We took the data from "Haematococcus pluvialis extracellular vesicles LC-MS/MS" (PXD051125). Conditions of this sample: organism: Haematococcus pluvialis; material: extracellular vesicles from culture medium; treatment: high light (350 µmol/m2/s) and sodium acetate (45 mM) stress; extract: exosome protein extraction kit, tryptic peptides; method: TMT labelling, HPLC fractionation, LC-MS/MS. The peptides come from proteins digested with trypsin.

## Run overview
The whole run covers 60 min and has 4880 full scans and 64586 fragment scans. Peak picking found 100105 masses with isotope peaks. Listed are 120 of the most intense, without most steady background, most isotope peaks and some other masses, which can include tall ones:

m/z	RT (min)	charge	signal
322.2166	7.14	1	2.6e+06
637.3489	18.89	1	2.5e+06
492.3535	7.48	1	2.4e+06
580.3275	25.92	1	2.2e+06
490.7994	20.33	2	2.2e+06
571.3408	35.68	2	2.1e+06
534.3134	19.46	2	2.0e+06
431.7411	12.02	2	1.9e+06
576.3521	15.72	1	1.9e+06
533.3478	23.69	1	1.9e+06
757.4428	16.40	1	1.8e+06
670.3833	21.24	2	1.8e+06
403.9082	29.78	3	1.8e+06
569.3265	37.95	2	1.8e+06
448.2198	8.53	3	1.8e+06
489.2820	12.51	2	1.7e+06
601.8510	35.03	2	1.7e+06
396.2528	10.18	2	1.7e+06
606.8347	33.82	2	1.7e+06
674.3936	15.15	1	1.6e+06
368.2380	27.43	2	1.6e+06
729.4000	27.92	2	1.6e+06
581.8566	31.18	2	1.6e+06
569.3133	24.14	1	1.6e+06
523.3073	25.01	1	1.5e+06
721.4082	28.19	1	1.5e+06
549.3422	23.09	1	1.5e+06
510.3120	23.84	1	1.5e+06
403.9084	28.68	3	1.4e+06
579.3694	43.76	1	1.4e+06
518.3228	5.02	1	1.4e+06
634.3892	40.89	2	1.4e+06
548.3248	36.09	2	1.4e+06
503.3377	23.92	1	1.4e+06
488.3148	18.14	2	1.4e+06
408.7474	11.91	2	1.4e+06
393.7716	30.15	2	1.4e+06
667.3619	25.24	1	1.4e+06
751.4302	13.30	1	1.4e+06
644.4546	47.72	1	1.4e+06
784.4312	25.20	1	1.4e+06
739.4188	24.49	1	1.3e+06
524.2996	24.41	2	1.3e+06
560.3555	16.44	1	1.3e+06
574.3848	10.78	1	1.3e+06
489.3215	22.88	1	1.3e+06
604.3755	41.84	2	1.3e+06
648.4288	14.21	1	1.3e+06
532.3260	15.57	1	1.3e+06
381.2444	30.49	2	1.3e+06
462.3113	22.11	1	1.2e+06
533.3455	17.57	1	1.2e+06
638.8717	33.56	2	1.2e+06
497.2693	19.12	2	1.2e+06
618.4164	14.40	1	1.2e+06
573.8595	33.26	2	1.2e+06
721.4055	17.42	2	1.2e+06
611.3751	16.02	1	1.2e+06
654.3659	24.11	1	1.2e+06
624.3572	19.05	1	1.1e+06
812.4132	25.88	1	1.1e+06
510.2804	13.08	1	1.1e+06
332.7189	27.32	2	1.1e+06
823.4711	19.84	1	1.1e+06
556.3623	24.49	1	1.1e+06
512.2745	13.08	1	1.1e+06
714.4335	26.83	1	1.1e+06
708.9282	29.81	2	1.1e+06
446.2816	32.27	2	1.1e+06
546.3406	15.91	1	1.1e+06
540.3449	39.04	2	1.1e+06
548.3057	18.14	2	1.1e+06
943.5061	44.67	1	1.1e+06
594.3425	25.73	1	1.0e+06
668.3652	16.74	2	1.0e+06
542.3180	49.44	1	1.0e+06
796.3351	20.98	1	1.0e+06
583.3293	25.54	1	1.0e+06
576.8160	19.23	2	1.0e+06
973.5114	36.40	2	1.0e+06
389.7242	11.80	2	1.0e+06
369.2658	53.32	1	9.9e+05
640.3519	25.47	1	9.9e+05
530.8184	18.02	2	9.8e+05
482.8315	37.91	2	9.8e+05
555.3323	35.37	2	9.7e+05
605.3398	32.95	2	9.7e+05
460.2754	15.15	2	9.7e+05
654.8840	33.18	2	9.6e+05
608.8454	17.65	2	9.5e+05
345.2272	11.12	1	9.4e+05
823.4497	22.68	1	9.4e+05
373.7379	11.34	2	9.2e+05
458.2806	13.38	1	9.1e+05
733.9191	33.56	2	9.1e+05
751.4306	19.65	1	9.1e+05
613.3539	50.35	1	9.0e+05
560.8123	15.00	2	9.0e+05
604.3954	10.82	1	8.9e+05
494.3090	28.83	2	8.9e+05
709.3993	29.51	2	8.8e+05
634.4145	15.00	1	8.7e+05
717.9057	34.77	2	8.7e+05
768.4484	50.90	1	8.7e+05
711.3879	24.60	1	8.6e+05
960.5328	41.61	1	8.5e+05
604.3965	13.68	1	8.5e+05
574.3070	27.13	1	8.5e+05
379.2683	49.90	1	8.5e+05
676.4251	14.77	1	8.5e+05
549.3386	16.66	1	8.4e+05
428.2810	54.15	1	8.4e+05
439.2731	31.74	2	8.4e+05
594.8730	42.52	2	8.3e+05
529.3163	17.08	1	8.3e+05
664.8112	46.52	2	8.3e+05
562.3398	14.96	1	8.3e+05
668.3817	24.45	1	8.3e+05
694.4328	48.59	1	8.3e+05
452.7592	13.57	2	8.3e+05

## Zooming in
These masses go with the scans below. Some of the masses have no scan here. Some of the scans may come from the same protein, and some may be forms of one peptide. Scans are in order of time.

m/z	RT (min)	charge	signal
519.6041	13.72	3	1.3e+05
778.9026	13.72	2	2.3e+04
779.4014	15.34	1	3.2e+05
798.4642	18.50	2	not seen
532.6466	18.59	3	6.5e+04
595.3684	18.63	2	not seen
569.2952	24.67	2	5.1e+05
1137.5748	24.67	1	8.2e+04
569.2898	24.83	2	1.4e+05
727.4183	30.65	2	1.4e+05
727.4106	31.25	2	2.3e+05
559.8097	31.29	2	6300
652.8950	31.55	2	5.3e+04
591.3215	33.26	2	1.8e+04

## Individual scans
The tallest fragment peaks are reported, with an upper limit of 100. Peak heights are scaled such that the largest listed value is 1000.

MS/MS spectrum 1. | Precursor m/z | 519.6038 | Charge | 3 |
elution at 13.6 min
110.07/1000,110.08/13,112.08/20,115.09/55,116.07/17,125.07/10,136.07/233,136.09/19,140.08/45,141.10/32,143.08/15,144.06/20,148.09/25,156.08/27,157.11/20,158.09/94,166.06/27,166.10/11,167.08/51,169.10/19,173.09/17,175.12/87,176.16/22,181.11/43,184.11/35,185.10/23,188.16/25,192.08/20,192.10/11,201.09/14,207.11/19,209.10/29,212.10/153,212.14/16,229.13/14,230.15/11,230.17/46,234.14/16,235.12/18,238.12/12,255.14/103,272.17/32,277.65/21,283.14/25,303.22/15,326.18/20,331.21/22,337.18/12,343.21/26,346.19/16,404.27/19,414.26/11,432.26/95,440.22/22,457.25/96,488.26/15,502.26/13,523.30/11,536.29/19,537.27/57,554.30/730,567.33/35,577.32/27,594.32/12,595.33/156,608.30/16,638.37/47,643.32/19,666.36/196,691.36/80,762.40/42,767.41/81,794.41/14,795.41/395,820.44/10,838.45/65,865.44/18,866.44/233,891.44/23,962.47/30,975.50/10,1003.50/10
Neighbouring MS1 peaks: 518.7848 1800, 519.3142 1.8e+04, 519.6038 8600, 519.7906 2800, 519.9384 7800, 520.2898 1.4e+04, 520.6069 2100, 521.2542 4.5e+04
What each peak is:
immonium H	110.07
y(5)	554.30
b(5)	795.41
b(6)	866.44
immonium Y	136.07
b(4)	666.36
b(3)	595.33
internal PN	212.10
y(2)-NH3	255.14
y(4)	457.25
b(2)	432.26
y(1)-NH3	158.09
y(1)	175.12
a(5)	767.41
y(6)	691.36
a(6)	838.45
y(5)-NH3	537.27
a(4)	638.37
intact tag	230.17
internal AH-CO	181.11
y(7)	762.40
a(3)	567.33
internal PN-CO	184.11
y(2)	272.17
internal AP-CO	141.10
y(9)	962.47
internal AH	209.10
b(3)-H2O	577.32
y(3)	343.21
internal PNA	283.14
y(8)	891.44
b(1)	331.21
y(4)-NH3	440.22
y(5)^2	277.65
y(3)-NH3	326.18
a(2)	404.27
b(10)^2	643.32
internal AP	169.10
internal HP	235.12
internal AE-CO	173.09
y(6)^2	346.19
a(1)	303.22
y(4)^2	229.13
internal AE	201.09
b(7)^2	502.26
b(2)-H2O	414.26
a(7)	975.50
b(7)	1003.50
Candidate: (+229.16)-TTYAEAHPNAPR
Confidence: 0.99
Source protein: Low-CO2 inducible (HaLaN_25860, A0A6A0A3Y4, Haematococcus lacustris)

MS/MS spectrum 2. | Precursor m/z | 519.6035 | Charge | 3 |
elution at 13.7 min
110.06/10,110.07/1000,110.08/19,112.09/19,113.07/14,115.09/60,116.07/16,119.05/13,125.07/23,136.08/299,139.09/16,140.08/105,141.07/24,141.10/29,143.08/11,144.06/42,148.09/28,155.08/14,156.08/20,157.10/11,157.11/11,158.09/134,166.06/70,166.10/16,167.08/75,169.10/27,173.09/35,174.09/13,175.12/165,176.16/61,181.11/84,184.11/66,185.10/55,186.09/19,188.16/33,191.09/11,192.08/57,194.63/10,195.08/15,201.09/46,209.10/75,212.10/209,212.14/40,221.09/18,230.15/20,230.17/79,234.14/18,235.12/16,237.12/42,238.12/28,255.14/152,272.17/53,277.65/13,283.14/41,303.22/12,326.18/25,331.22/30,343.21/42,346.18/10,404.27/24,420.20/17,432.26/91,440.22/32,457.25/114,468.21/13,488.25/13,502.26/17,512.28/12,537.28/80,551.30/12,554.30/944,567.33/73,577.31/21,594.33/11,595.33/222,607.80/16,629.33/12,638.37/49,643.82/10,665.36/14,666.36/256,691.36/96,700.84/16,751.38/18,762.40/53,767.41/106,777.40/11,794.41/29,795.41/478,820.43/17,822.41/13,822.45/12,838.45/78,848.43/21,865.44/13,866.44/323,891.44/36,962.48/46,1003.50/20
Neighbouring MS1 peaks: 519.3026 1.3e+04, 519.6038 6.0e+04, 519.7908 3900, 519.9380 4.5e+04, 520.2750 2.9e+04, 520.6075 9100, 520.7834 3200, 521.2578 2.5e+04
The same precursor as scan 1 and at about the same time. The peaks in common include that scan's y(4), y(5), y(5)^2, y(6), y(6)^2, y(7), y(8) and y(9).
What each peak is:
immonium H	110.07
y(5)	554.30
b(5)	795.41
b(6)	866.44
immonium Y	136.08
b(4)	666.36
b(3)	595.33
internal PN	212.10
y(1)	175.12
y(2)-NH3	255.14
y(1)-NH3	158.09
y(4)	457.25
a(5)	767.41
y(6)	691.36
b(2)	432.26
internal AH-CO	181.11
y(5)-NH3	537.28
intact tag	230.17
a(6)	838.45
internal AH	209.10
a(3)	567.33
internal PN-CO	184.11
y(7)	762.40
y(2)	272.17
a(4)	638.37
internal AE	201.09
y(9)	962.48
y(3)	343.21
internal PNA	283.14
y(8)	891.44
internal AE-CO	173.09
y(4)-NH3	440.22
b(1)	331.22
internal AP-CO	141.10
internal AP	169.10
y(3)-NH3	326.18
a(2)	404.27
b(3)-H2O	577.31
b(6)-H2O	848.43
b(7)	1003.50
immonium R-NH3	112.09
internal AHPN	420.20
b(7)^2	502.26
internal HP	235.12
b(9)^2	607.80
y(5)^2	277.65
a(1)	303.22
b(5)-H2O	777.40
y(1)-H2O	157.11
y(6)^2	346.18
Candidate: (+229.16)-TTYAEAHPNAPR
Confidence: 0.99
Source protein: Low-CO2 inducible (HaLaN_25860, A0A6A0A3Y4, Haematococcus lacustris)

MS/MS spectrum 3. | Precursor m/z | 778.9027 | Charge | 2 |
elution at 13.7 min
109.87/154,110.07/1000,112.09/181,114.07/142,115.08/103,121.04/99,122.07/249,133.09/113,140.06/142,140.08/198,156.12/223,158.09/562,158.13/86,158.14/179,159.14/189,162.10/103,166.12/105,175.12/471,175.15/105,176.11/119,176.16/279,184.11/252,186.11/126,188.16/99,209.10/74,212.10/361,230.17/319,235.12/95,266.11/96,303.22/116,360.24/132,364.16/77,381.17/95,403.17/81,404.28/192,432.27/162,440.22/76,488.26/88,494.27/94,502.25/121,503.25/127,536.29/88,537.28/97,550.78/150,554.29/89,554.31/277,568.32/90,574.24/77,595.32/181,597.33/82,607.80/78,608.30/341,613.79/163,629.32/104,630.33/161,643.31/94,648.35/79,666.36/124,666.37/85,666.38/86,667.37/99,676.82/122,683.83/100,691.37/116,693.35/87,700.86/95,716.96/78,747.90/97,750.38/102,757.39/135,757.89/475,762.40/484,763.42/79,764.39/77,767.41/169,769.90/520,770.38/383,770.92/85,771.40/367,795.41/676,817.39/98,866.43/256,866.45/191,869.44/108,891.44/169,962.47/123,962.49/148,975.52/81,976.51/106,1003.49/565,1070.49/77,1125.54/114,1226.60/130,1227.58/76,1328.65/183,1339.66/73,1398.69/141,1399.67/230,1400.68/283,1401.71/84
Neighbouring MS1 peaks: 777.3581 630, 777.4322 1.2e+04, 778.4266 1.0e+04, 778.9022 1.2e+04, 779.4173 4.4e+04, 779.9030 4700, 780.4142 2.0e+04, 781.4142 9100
The same neutral mass as scan 1, in a different charge state and at about the same time. Shared peaks include that scan's b(7)^2, b(10)^2, y(1), y(5), y(6), y(7), y(8) and y(9).
What each peak is:
immonium H	110.07
b(5)	795.41
b(7)	1003.49
y(1)-NH3	158.09
p-H2O^2	769.90
y(7)	762.40
y(1)	175.12
p-NH3^2	770.38
internal PN	212.10
intact tag	230.17
y(5)	554.31
b(6)	866.45
immonium R-NH3	112.09
b(3)	595.32
a(5)	767.41
y(8)	891.44
y(11)^2	613.79
b(2)	432.27
b(8)^2	550.78
y(11)	1226.60
y(9)	962.47
b(7)^2	502.25
a(1)	303.22
y(6)	691.37
y(10)	1125.54
y(5)-NH3	537.28
internal HP	235.12
b(10)^2	643.31
b(4)	666.37
b(4)-H2O	648.35
b(9)^2	607.80
y(4)-NH3	440.22
internal AH	209.10
Candidate: (+229.16)-TTYAEAHPNAPR
Confidence: 0.99
Source protein: Low-CO2 inducible (HaLaN_25860, A0A6A0A3Y4, Haematococcus lacustris)

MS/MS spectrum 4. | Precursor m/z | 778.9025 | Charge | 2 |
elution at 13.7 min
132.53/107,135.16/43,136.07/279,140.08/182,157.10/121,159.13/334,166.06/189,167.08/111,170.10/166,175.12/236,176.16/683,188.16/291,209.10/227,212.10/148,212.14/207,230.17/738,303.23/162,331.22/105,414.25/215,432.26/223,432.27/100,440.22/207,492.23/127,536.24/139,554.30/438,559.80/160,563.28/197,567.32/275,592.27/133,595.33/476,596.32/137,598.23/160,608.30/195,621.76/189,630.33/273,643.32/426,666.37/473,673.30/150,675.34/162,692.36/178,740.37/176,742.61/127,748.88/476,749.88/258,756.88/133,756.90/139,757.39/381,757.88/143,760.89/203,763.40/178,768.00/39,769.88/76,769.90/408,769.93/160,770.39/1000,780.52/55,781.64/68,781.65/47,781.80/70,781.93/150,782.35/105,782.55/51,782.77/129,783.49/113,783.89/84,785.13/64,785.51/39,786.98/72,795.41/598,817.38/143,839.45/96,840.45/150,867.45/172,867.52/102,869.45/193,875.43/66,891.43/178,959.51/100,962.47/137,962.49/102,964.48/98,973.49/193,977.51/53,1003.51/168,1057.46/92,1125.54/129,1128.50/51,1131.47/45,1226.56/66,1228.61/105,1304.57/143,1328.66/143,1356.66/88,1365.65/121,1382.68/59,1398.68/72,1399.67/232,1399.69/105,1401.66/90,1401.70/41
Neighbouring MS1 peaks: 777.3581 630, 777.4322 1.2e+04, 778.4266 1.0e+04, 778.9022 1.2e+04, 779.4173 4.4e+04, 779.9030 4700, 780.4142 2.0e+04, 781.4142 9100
The same precursor as scan 3 and at about the same time. The peaks in common include scan 3's b(5), b(7), b(10)^2, y(1), y(5), y(8), y(9) and y(10).
What each peak is:
p-NH3^2	770.39
intact tag	230.17
b(5)	795.41
b(3)	595.33
b(4)	666.37
y(5)	554.30
b(10)^2	643.32
p-H2O^2	769.90
immonium Y	136.07
a(3)	567.32
y(1)	175.12
b(2)-H2O	414.25
y(4)-NH3	440.22
y(10)^2	563.28
y(8)	891.43
b(7)	1003.51
a(1)	303.23
y(10)	1125.54
b(11)-NH3	1365.65
b(1)	331.22
y(9)	962.49
b(2)	432.27
b(11)	1382.68
Candidate: (+229.16)-TTYAEAHPNAPR
Confidence: 0.99
Source protein: Low-CO2 inducible (HaLaN_25860, A0A6A0A3Y4, Haematococcus lacustris)

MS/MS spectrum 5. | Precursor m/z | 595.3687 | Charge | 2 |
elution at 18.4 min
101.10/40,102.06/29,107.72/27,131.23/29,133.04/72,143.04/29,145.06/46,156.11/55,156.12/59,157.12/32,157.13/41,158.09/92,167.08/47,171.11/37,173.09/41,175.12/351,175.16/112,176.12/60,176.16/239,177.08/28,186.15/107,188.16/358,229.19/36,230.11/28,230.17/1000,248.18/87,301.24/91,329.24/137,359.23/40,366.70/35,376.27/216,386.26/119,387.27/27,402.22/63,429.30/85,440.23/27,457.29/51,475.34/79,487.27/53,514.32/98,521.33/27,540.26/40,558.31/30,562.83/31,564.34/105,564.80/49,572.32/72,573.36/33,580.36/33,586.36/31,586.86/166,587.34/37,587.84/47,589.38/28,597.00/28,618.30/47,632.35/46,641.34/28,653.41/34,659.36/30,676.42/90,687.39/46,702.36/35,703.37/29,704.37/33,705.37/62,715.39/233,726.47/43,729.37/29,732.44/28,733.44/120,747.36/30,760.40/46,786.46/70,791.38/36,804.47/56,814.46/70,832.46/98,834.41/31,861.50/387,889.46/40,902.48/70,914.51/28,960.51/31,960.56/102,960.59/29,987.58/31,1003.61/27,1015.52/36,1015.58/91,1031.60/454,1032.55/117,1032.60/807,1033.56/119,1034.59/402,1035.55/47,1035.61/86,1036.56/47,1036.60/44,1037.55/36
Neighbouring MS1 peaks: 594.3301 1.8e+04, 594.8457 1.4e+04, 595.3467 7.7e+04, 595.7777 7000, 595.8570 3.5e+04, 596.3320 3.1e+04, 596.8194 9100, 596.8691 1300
What each peak is:
intact tag	230.17
y(7)	861.50
b(6)	715.39
y(1)	376.27
p-NH3^2	586.86
b(1)	329.24
y(5)	733.44
b(2)	386.26
b(4)	514.32
a(1)	301.24
y(4)	676.42
a(3)	429.30
y(2)	475.34
b(7)	814.46
y(6)-H2O	786.46
y(6)	804.47
b(3)	457.29
p-H2O^2	586.36
y(3)	589.38
Candidate: (+229.16)-VGAGSNVK(+229.16)
Confidence: 0.99
Source protein: Uncharacterized protein (HaLaN_12808, A0A699ZAZ0, Haematococcus lacustris)

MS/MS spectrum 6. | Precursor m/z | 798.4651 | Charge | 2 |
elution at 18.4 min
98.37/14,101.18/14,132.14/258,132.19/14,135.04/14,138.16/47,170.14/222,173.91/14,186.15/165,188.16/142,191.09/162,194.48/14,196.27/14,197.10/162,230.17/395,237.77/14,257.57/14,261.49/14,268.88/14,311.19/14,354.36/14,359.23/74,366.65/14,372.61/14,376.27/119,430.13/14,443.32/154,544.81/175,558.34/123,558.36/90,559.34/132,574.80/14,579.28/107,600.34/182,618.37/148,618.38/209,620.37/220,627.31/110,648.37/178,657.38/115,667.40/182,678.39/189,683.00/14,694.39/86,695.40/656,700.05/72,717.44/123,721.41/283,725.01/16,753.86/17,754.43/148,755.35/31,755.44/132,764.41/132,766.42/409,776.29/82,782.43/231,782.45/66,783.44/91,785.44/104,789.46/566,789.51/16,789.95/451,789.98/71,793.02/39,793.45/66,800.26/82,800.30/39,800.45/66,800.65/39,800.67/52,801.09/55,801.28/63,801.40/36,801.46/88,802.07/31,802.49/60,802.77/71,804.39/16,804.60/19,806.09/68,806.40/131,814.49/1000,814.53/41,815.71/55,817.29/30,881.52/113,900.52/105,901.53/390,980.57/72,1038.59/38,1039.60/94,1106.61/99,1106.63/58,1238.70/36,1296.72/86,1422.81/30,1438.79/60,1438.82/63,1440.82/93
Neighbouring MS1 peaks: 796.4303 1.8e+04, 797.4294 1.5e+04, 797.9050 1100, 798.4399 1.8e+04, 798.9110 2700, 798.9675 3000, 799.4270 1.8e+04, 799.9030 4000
What each peak is:
y(6)	814.49
b(5)	695.40
p-H2O^2	789.46
p-NH3^2	789.95
intact tag	230.17
y(7)	901.53
b(6)	782.43
y(4)	618.38
y(11)^2	648.37
b(9)-H2O^2	544.81
a(3)	443.32
b(6)-H2O	764.41
b(4)	558.34
y(5)	717.44
y(1)	376.27
b(9)	1106.61
y(8)	1038.59
y(10)	1238.70
Candidate: (+229.16)-AGLSHSPVQGGK(+229.16)
Confidence: 0.99
Source protein: Low-CO2 inducible (HaLaN_25860, A0A6A0A3Y4, Haematococcus lacustris)

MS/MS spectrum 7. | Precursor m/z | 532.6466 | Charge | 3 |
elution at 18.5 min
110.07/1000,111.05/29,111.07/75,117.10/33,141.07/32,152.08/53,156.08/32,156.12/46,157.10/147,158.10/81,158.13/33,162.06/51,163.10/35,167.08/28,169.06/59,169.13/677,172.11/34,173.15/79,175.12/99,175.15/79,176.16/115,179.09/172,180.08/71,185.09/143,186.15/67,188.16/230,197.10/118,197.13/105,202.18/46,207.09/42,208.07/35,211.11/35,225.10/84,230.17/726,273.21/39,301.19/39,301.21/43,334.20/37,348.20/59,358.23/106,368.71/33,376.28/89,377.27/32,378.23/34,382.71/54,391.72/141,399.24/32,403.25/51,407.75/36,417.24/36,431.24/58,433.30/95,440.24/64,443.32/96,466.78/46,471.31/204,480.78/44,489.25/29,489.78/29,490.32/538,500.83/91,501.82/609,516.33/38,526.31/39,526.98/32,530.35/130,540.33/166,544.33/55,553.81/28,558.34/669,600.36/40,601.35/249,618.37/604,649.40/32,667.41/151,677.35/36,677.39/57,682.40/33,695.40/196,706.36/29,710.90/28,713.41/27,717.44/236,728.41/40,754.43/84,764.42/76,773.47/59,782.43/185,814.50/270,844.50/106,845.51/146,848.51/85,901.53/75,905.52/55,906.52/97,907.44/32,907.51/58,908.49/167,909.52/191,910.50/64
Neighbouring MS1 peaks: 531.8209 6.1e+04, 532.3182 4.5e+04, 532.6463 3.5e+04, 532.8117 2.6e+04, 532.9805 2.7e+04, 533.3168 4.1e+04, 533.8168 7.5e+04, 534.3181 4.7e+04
The same neutral mass as scan 6, in a different charge state and at about the same time. Recurring here: scan 6's b(4), b(5), b(6), y(1), y(4), y(5), y(6) and y(7).
What each peak is:
immonium H	110.07
intact tag	230.17
internal PV-CO	169.13
b(4)	558.34
y(4)	618.37
y(3)	490.32
y(6)	814.50
y(4)-NH3	601.35
y(5)	717.44
b(3)	471.31
b(5)	695.40
b(6)	782.43
b(4)-H2O	540.33
a(5)	667.41
internal SP-CO	157.10
internal SP	185.09
b(6)^2	391.72
a(4)	530.35
internal SH-CO	197.10
b(2)	358.23
internal PV	197.13
a(3)	443.32
y(2)	433.30
y(1)	376.28
a(6)	754.43
internal SH	225.10
b(6)-H2O	764.42
y(7)	901.53
b(7)^2	440.24
b(5)^2	348.20
b(7)-H2O^2	431.24
b(5)-H2O	677.39
b(6)-H2O^2	382.71
b(8)-H2O^2	480.78
b(1)	301.21
internal SH-H2O	207.09
a(1)	273.21
y(6)^2	407.75
y(6)-NH3^2	399.24
b(8)^2	489.78
b(9)^2	553.81
internal SP-H2O	167.08
Candidate: (+229.16)-AGLSHSPVQGGK(+229.16)
Confidence: 0.99
Source protein: Low-CO2 inducible (HaLaN_25860, A0A6A0A3Y4, Haematococcus lacustris)

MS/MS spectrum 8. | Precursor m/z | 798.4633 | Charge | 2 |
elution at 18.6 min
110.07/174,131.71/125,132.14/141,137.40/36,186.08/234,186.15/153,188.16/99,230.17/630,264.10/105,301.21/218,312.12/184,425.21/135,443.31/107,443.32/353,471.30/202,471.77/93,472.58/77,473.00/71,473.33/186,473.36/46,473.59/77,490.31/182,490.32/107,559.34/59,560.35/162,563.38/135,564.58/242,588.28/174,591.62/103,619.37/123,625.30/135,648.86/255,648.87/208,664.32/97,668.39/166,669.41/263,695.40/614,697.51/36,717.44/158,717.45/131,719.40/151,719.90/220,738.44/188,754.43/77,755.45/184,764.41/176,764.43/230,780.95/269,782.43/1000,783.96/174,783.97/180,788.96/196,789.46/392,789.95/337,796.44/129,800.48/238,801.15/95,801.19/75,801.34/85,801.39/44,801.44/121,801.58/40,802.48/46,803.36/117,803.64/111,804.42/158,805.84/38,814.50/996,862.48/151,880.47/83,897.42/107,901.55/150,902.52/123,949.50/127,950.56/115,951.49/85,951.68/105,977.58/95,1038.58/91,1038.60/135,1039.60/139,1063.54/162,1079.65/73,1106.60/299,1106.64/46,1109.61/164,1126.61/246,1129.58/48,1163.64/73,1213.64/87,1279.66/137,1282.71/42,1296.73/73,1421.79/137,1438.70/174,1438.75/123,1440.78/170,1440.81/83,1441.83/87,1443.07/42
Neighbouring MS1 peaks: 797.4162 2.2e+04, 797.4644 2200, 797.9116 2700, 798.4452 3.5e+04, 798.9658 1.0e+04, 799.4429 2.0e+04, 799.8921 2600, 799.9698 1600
The same precursor as scan 6 and at about the same time. Shared peaks include that scan's b(5), b(6), b(9), y(5), y(6), y(7) and y(8).
What each peak is:
b(6)	782.43
y(6)	814.50
intact tag	230.17
b(5)	695.40
p-H2O^2	789.46
a(3)	443.32
p-NH3^2	789.95
b(9)	1106.60
b(6)-H2O	764.43
b(1)	301.21
immonium H	110.07
y(7)	901.55
y(8) M+1	1039.60
internal LSHS	425.21
y(8)	1038.60
y(5)	717.45
y(3)	490.32
b(10)	1163.64
Candidate: (+229.16)-AGLSHSPVQGGK(+229.16)
Confidence: 0.99
Source protein: Low-CO2 inducible (HaLaN_25860, A0A6A0A3Y4, Haematococcus lacustris)

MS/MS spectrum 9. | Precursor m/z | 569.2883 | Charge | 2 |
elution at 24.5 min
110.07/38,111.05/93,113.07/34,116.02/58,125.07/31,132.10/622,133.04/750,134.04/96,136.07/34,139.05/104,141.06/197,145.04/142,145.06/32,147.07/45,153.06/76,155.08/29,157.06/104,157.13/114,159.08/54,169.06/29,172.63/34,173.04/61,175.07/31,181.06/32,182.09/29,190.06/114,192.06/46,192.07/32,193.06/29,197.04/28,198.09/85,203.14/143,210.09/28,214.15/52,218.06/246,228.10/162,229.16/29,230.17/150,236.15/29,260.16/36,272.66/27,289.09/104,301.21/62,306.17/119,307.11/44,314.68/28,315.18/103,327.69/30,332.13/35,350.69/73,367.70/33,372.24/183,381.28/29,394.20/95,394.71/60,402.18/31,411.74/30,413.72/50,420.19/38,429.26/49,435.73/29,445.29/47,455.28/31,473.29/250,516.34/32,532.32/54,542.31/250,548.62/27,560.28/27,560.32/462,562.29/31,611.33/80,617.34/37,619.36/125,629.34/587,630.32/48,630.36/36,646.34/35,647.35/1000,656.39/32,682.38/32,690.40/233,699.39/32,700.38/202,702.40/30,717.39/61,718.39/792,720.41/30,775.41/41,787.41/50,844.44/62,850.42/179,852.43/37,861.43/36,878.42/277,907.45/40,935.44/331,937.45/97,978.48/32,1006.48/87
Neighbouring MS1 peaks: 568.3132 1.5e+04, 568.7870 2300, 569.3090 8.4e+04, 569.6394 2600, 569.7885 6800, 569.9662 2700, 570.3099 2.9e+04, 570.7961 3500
What each peak is:
b(5)	647.35
b(6)	718.39
immonium C(cam)	133.04
y(1)	132.10
b(5)-H2O	629.34
b(4)	560.32
b(8)	935.44
b(7)	878.42
b(3)	473.29
b(4)-H2O	542.31
internal C(+57.02)G	218.06
a(6)	690.40
b(6)-H2O	700.38
internal SA-H2O	141.06
b(2)	372.24
a(7)	850.42
intact tag	230.17
y(2)	203.14
a(5)	619.36
internal C(+57.02)G-CO	190.06
internal AC(+57.02)G	289.09
internal SS-H2O	157.06
b(9)	1006.48
b(1)	301.21
internal SA	159.08
a(3)	445.29
a(8)	907.45
y(4)	420.19
y(3)	260.16
a(9)	978.48
y(4)-H2O	402.18
b(3)-H2O	455.28
internal SS	175.07
p-H2O^2	560.28
Candidate: (+229.16)-AATSSAC(+57.02)GAL
Confidence: 0.99
Source protein: Low-CO2 inducible (HaLaN_25860, A0A6A0A3Y4, Haematococcus lacustris)

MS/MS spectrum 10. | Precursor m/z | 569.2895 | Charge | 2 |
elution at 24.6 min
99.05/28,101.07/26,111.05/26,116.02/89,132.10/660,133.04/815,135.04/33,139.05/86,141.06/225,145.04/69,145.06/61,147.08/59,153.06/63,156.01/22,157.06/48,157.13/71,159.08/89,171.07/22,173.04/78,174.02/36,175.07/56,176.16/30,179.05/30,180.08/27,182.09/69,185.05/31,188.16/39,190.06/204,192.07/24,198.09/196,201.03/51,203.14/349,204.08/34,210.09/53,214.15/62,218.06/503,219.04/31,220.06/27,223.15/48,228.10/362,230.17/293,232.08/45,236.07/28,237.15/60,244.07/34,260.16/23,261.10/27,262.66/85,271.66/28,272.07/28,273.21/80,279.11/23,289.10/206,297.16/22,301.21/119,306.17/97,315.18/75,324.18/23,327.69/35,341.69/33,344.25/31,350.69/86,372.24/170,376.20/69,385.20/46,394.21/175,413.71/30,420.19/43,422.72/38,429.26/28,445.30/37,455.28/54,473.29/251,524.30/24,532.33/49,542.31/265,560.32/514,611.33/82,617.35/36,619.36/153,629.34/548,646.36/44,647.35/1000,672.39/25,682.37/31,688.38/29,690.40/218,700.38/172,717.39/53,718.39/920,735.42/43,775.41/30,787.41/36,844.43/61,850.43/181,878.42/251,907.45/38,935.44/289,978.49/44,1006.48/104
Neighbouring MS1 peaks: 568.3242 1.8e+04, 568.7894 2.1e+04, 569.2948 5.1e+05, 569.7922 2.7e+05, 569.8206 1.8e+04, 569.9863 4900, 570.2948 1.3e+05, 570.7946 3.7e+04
Same precursor as scan 9 and at about the same time. Recurring here: scan 9's b(6), b(7), b(8), b(9), y(1), y(2), y(3) and y(4).
What each peak is:
b(5)	647.35
b(6)	718.39
immonium C(cam)	133.04
y(1)	132.10
b(5)-H2O	629.34
b(4)	560.32
internal C(+57.02)G	218.06
y(2)	203.14
intact tag	230.17
b(8)	935.44
b(4)-H2O	542.31
b(7)	878.42
b(3)	473.29
internal SA-H2O	141.06
a(6)	690.40
internal AC(+57.02)G	289.10
internal C(+57.02)G-CO	190.06
a(7)	850.43
b(6)-H2O	700.38
b(2)	372.24
a(5)	619.36
b(1)	301.21
b(9)	1006.48
internal SA	159.08
a(1)	273.21
internal SS-CO	147.08
internal SS	175.07
b(3)-H2O	455.28
a(4)	532.33
internal SS-H2O	157.06
internal AC(+57.02)	232.08
a(9)	978.49
y(4)	420.19
a(8)	907.45
a(3)	445.30
internal AC(+57.02)-CO	204.08
a(2)	344.25
y(3)	260.16
Candidate: (+229.16)-AATSSAC(+57.02)GAL
Confidence: 0.99
Source protein: Low-CO2 inducible (HaLaN_25860, A0A6A0A3Y4, Haematococcus lacustris)

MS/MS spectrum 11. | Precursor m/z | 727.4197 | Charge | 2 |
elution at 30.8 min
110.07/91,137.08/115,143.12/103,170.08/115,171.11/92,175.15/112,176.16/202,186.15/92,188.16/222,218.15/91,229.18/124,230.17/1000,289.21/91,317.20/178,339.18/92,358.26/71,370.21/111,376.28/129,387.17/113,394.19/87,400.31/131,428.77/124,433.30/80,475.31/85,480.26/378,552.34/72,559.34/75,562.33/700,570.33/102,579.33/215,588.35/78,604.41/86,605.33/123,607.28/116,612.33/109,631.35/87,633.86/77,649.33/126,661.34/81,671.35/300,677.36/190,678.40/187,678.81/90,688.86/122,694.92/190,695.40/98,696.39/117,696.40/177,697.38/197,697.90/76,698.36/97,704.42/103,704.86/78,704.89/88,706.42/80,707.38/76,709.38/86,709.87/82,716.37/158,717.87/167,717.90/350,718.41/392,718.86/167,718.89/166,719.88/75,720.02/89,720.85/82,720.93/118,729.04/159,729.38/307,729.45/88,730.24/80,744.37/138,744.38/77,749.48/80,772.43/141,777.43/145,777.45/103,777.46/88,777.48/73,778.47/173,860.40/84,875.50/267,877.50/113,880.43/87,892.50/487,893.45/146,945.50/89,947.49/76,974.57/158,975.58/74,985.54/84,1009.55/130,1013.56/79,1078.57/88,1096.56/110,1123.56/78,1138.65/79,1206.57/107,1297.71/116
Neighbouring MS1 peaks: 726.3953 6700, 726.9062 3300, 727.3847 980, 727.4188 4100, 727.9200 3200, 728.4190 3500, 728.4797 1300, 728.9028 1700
What each peak is:
intact tag	230.17
y(3)	562.33
b(6)	892.50
p-H2O^2	718.41
b(2)	480.26
y(6)	875.50
b(3)	579.33
y(4)	677.36
b(4)	678.40
b(1)	317.20
p-NH3^2	718.89
y(7)	974.57
y(1)	376.28
a(1)	289.21
b(5)	777.46
b(8)	1078.57
Candidate: (+229.16)-SYVVVN(+0.98)GEK(+229.16)
Confidence: 0.99
Source protein: Low-CO2 inducible (HaLaN_25860, A0A6A0A3Y4, Haematococcus lacustris)

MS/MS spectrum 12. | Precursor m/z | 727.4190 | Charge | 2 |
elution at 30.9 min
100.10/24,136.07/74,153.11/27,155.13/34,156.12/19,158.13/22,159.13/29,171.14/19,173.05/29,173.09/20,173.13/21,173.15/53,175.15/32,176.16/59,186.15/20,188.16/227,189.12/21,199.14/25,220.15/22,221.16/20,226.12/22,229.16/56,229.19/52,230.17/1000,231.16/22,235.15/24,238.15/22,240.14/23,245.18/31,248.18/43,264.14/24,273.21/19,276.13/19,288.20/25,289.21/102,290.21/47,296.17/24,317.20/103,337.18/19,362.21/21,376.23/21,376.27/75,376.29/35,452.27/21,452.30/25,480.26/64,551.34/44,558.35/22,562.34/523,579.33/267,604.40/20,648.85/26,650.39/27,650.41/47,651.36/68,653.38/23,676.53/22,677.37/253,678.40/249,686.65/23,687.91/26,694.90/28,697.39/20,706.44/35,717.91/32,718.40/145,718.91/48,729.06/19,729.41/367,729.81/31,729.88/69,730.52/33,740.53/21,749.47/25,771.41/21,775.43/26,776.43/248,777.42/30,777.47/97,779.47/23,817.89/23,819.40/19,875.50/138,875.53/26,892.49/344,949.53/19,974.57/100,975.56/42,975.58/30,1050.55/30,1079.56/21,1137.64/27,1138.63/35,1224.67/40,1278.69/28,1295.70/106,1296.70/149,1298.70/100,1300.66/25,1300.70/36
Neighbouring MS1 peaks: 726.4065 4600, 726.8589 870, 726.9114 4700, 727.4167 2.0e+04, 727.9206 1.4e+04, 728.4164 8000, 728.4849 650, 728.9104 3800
Same precursor as scan 11 and at about the same time. Shared peaks include scan 11's b(4), b(5), b(6), y(1), y(3), y(4), y(6) and y(7).
What each peak is:
intact tag	230.17
y(3)	562.34
b(6)	892.49
b(3)	579.33
y(4)	677.37
b(4)	678.40
y(5)	776.43
p-H2O^2	718.40
y(6)	875.50
b(1)	317.20
a(1)	289.21
y(7)	974.57
b(5)	777.47
y(1)	376.27
immonium Y	136.07
b(2)	480.26
p-NH3^2	718.91
a(4)	650.41
a(3)	551.34
internal N(+0.98)G	173.05
y(8)	1137.64
internal VV	199.14
a(5)	749.47
a(2)	452.27
internal YVV	362.21
b(7)	949.53
Candidate: (+229.16)-SYVVVN(+0.98)GEK(+229.16)
Confidence: 0.99
Source protein: Low-CO2 inducible (HaLaN_25860, A0A6A0A3Y4, Haematococcus lacustris)

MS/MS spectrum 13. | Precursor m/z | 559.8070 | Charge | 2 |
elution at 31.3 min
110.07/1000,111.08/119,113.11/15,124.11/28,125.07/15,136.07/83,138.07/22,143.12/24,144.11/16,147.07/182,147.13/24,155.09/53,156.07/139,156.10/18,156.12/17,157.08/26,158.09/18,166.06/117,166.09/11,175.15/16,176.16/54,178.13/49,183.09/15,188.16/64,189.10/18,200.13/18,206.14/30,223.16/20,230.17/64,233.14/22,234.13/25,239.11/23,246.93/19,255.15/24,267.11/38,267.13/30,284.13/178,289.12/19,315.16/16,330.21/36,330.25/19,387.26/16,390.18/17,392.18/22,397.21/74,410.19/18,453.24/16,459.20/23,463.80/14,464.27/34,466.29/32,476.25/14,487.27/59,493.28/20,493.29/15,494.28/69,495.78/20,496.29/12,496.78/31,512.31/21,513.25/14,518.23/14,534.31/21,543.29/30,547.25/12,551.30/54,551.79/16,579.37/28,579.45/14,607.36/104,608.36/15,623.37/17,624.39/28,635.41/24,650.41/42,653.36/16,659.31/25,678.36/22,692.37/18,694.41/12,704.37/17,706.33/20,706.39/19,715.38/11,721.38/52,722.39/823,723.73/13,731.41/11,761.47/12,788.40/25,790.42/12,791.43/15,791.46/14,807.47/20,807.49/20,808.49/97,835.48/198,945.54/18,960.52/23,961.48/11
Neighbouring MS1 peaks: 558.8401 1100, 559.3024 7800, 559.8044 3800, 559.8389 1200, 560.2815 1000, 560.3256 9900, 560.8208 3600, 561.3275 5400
What each peak is:
immonium H	110.07
b(4)	722.39
b(5)	835.48
y(1)	147.07
y(2)	284.13
b(3)	607.36
immonium Y	136.07
y(3)	397.21
b(2)	494.28
p-NH3^2	551.30
y(2)-NH3	267.11
a(2)	466.29
a(3)	579.37
y(6)	788.40
a(5)	807.47
b(4)-H2O	704.37
Candidate: (+229.16)-TYLDIHQ
Confidence: 0.98
Source protein: Low-CO2 inducible (HaLaN_25860, A0A6A0A3Y4, Haematococcus lacustris)

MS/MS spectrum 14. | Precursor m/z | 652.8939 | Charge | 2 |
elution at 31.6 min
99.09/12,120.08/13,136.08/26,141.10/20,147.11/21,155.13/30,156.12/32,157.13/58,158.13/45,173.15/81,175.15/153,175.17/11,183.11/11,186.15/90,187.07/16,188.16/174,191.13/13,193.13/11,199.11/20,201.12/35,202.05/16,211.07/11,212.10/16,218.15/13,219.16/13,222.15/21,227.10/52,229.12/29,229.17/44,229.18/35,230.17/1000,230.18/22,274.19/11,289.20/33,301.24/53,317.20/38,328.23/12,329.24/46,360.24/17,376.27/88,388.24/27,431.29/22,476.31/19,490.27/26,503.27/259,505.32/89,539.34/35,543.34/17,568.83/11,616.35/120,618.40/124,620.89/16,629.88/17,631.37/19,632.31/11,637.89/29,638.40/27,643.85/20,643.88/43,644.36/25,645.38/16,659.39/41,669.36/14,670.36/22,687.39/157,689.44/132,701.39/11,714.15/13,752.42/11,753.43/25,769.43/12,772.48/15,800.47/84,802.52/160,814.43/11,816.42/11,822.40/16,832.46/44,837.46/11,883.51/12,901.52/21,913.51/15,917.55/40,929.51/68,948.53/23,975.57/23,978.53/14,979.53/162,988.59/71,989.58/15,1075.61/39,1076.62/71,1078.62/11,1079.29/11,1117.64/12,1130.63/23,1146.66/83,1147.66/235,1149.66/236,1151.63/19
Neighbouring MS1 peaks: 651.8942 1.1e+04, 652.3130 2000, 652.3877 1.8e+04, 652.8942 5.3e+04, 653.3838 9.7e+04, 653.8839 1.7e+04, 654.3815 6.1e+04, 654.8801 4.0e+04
What each peak is:
intact tag	230.17
b(3)	503.27
y(5)	802.52
b(5)	687.39
y(4)	689.44
y(3)	618.40
b(4)	616.35
y(2)	505.32
y(1)	376.27
b(6)	800.47
y(7)	988.59
b(7)	929.51
p-H2O^2	643.88
a(5)	659.39
y(6)	917.55
b(1)	317.20
a(1)	289.20
b(2)	388.24
a(7)	901.52
a(2)	360.24
Candidate: (+229.16)-SADLALEK(+229.16)
Confidence: 0.99
Source protein: Uncharacterized protein (HaLaN_28254, A0A6A0A9Y7, Haematococcus lacustris)

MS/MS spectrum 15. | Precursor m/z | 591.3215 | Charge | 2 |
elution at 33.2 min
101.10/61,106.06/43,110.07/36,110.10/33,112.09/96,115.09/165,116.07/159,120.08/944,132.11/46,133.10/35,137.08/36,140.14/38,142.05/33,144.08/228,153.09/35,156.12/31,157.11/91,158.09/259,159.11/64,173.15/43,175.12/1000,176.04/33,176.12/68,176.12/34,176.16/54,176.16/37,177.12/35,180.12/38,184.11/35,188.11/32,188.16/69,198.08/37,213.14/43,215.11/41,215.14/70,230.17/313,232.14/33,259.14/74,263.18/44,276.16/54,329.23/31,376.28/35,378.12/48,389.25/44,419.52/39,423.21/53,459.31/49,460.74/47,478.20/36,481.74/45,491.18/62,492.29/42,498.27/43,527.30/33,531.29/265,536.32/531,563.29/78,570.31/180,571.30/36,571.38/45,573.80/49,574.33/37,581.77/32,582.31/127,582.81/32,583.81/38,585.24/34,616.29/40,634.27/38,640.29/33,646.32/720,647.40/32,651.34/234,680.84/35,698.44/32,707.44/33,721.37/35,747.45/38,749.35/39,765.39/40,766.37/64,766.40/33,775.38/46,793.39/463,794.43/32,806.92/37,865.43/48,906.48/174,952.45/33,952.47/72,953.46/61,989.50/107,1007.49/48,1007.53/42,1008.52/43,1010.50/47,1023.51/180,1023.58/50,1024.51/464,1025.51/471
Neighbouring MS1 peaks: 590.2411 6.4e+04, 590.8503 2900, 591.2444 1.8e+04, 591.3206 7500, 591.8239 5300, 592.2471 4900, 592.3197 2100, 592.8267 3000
What each peak is:
y(1)	175.12
immonium F	120.08
b(4)	646.32
y(4)	536.32
b(5)	793.39
intact tag	230.17
b(3)	531.29
y(1)-NH3	158.09
y(5)	651.34
b(6)	906.48
p-H2O^2	582.31
b(7)-H2O	989.50
immonium R-NH3	112.09
y(1)-H2O	157.11
y(2)-NH3	259.14
internal IT	215.14
y(6)	766.37
y(2)	276.16
y(7)	865.43
b(5)-H2O	775.38
y(3)	389.25
b(7)	1007.53
y(6)-NH3	749.35
p-NH3^2	582.81
Candidate: (+229.16)-SVDDFITR
Confidence: 0.99
Source protein: Low-CO2 inducible (HaLaN_25860, A0A6A0A3Y4, Haematococcus lacustris)

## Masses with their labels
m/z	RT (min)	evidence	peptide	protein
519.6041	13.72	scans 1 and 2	(+229.16)-TTYAEAHPNAPR	Low-CO2 inducible (A0A6A0A3Y4)
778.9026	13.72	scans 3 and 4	(+229.16)-TTYAEAHPNAPR	Low-CO2 inducible (A0A6A0A3Y4)
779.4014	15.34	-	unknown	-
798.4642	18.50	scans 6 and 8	(+229.16)-AGLSHSPVQGGK(+229.16)	Low-CO2 inducible (A0A6A0A3Y4)
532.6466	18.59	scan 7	(+229.16)-AGLSHSPVQGGK(+229.16)	Low-CO2 inducible (A0A6A0A3Y4)
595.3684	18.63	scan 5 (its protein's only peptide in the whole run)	(+229.16)-VGAGSNVK(+229.16)	Uncharacterized protein (A0A699ZAZ0) (rests on one peptide)
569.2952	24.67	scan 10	(+229.16)-AATSSAC(+57.02)GAL	Low-CO2 inducible (A0A6A0A3Y4)
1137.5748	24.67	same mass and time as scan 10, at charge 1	(+229.16)-AATSSAC(+57.02)GAL	Low-CO2 inducible (A0A6A0A3Y4)
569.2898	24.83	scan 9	(+229.16)-AATSSAC(+57.02)GAL	Low-CO2 inducible (A0A6A0A3Y4)
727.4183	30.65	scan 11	(+229.16)-SYVVVN(+0.98)GEK(+229.16)	Low-CO2 inducible (A0A6A0A3Y4)
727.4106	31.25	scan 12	(+229.16)-SYVVVN(+0.98)GEK(+229.16)	Low-CO2 inducible (A0A6A0A3Y4)
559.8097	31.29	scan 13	(+229.16)-TYLDIHQ	Low-CO2 inducible (A0A6A0A3Y4)
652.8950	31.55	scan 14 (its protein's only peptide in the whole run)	(+229.16)-SADLALEK(+229.16)	Uncharacterized protein (A0A6A0A9Y7) (rests on one peptide)
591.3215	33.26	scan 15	(+229.16)-SVDDFITR	Low-CO2 inducible (A0A6A0A3Y4)

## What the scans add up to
- Scans 1, 2, 3, 4, 6, 7, 8, 9, 10, 11, 12, 13 and 15: 6 peptides of Low-CO2 inducible (HaLaN_25860, A0A6A0A3Y4, Haematococcus lacustris). These scans cover residues 105-112, 179-190, 218-227, 340-355 and 422-433 of its 457 residues.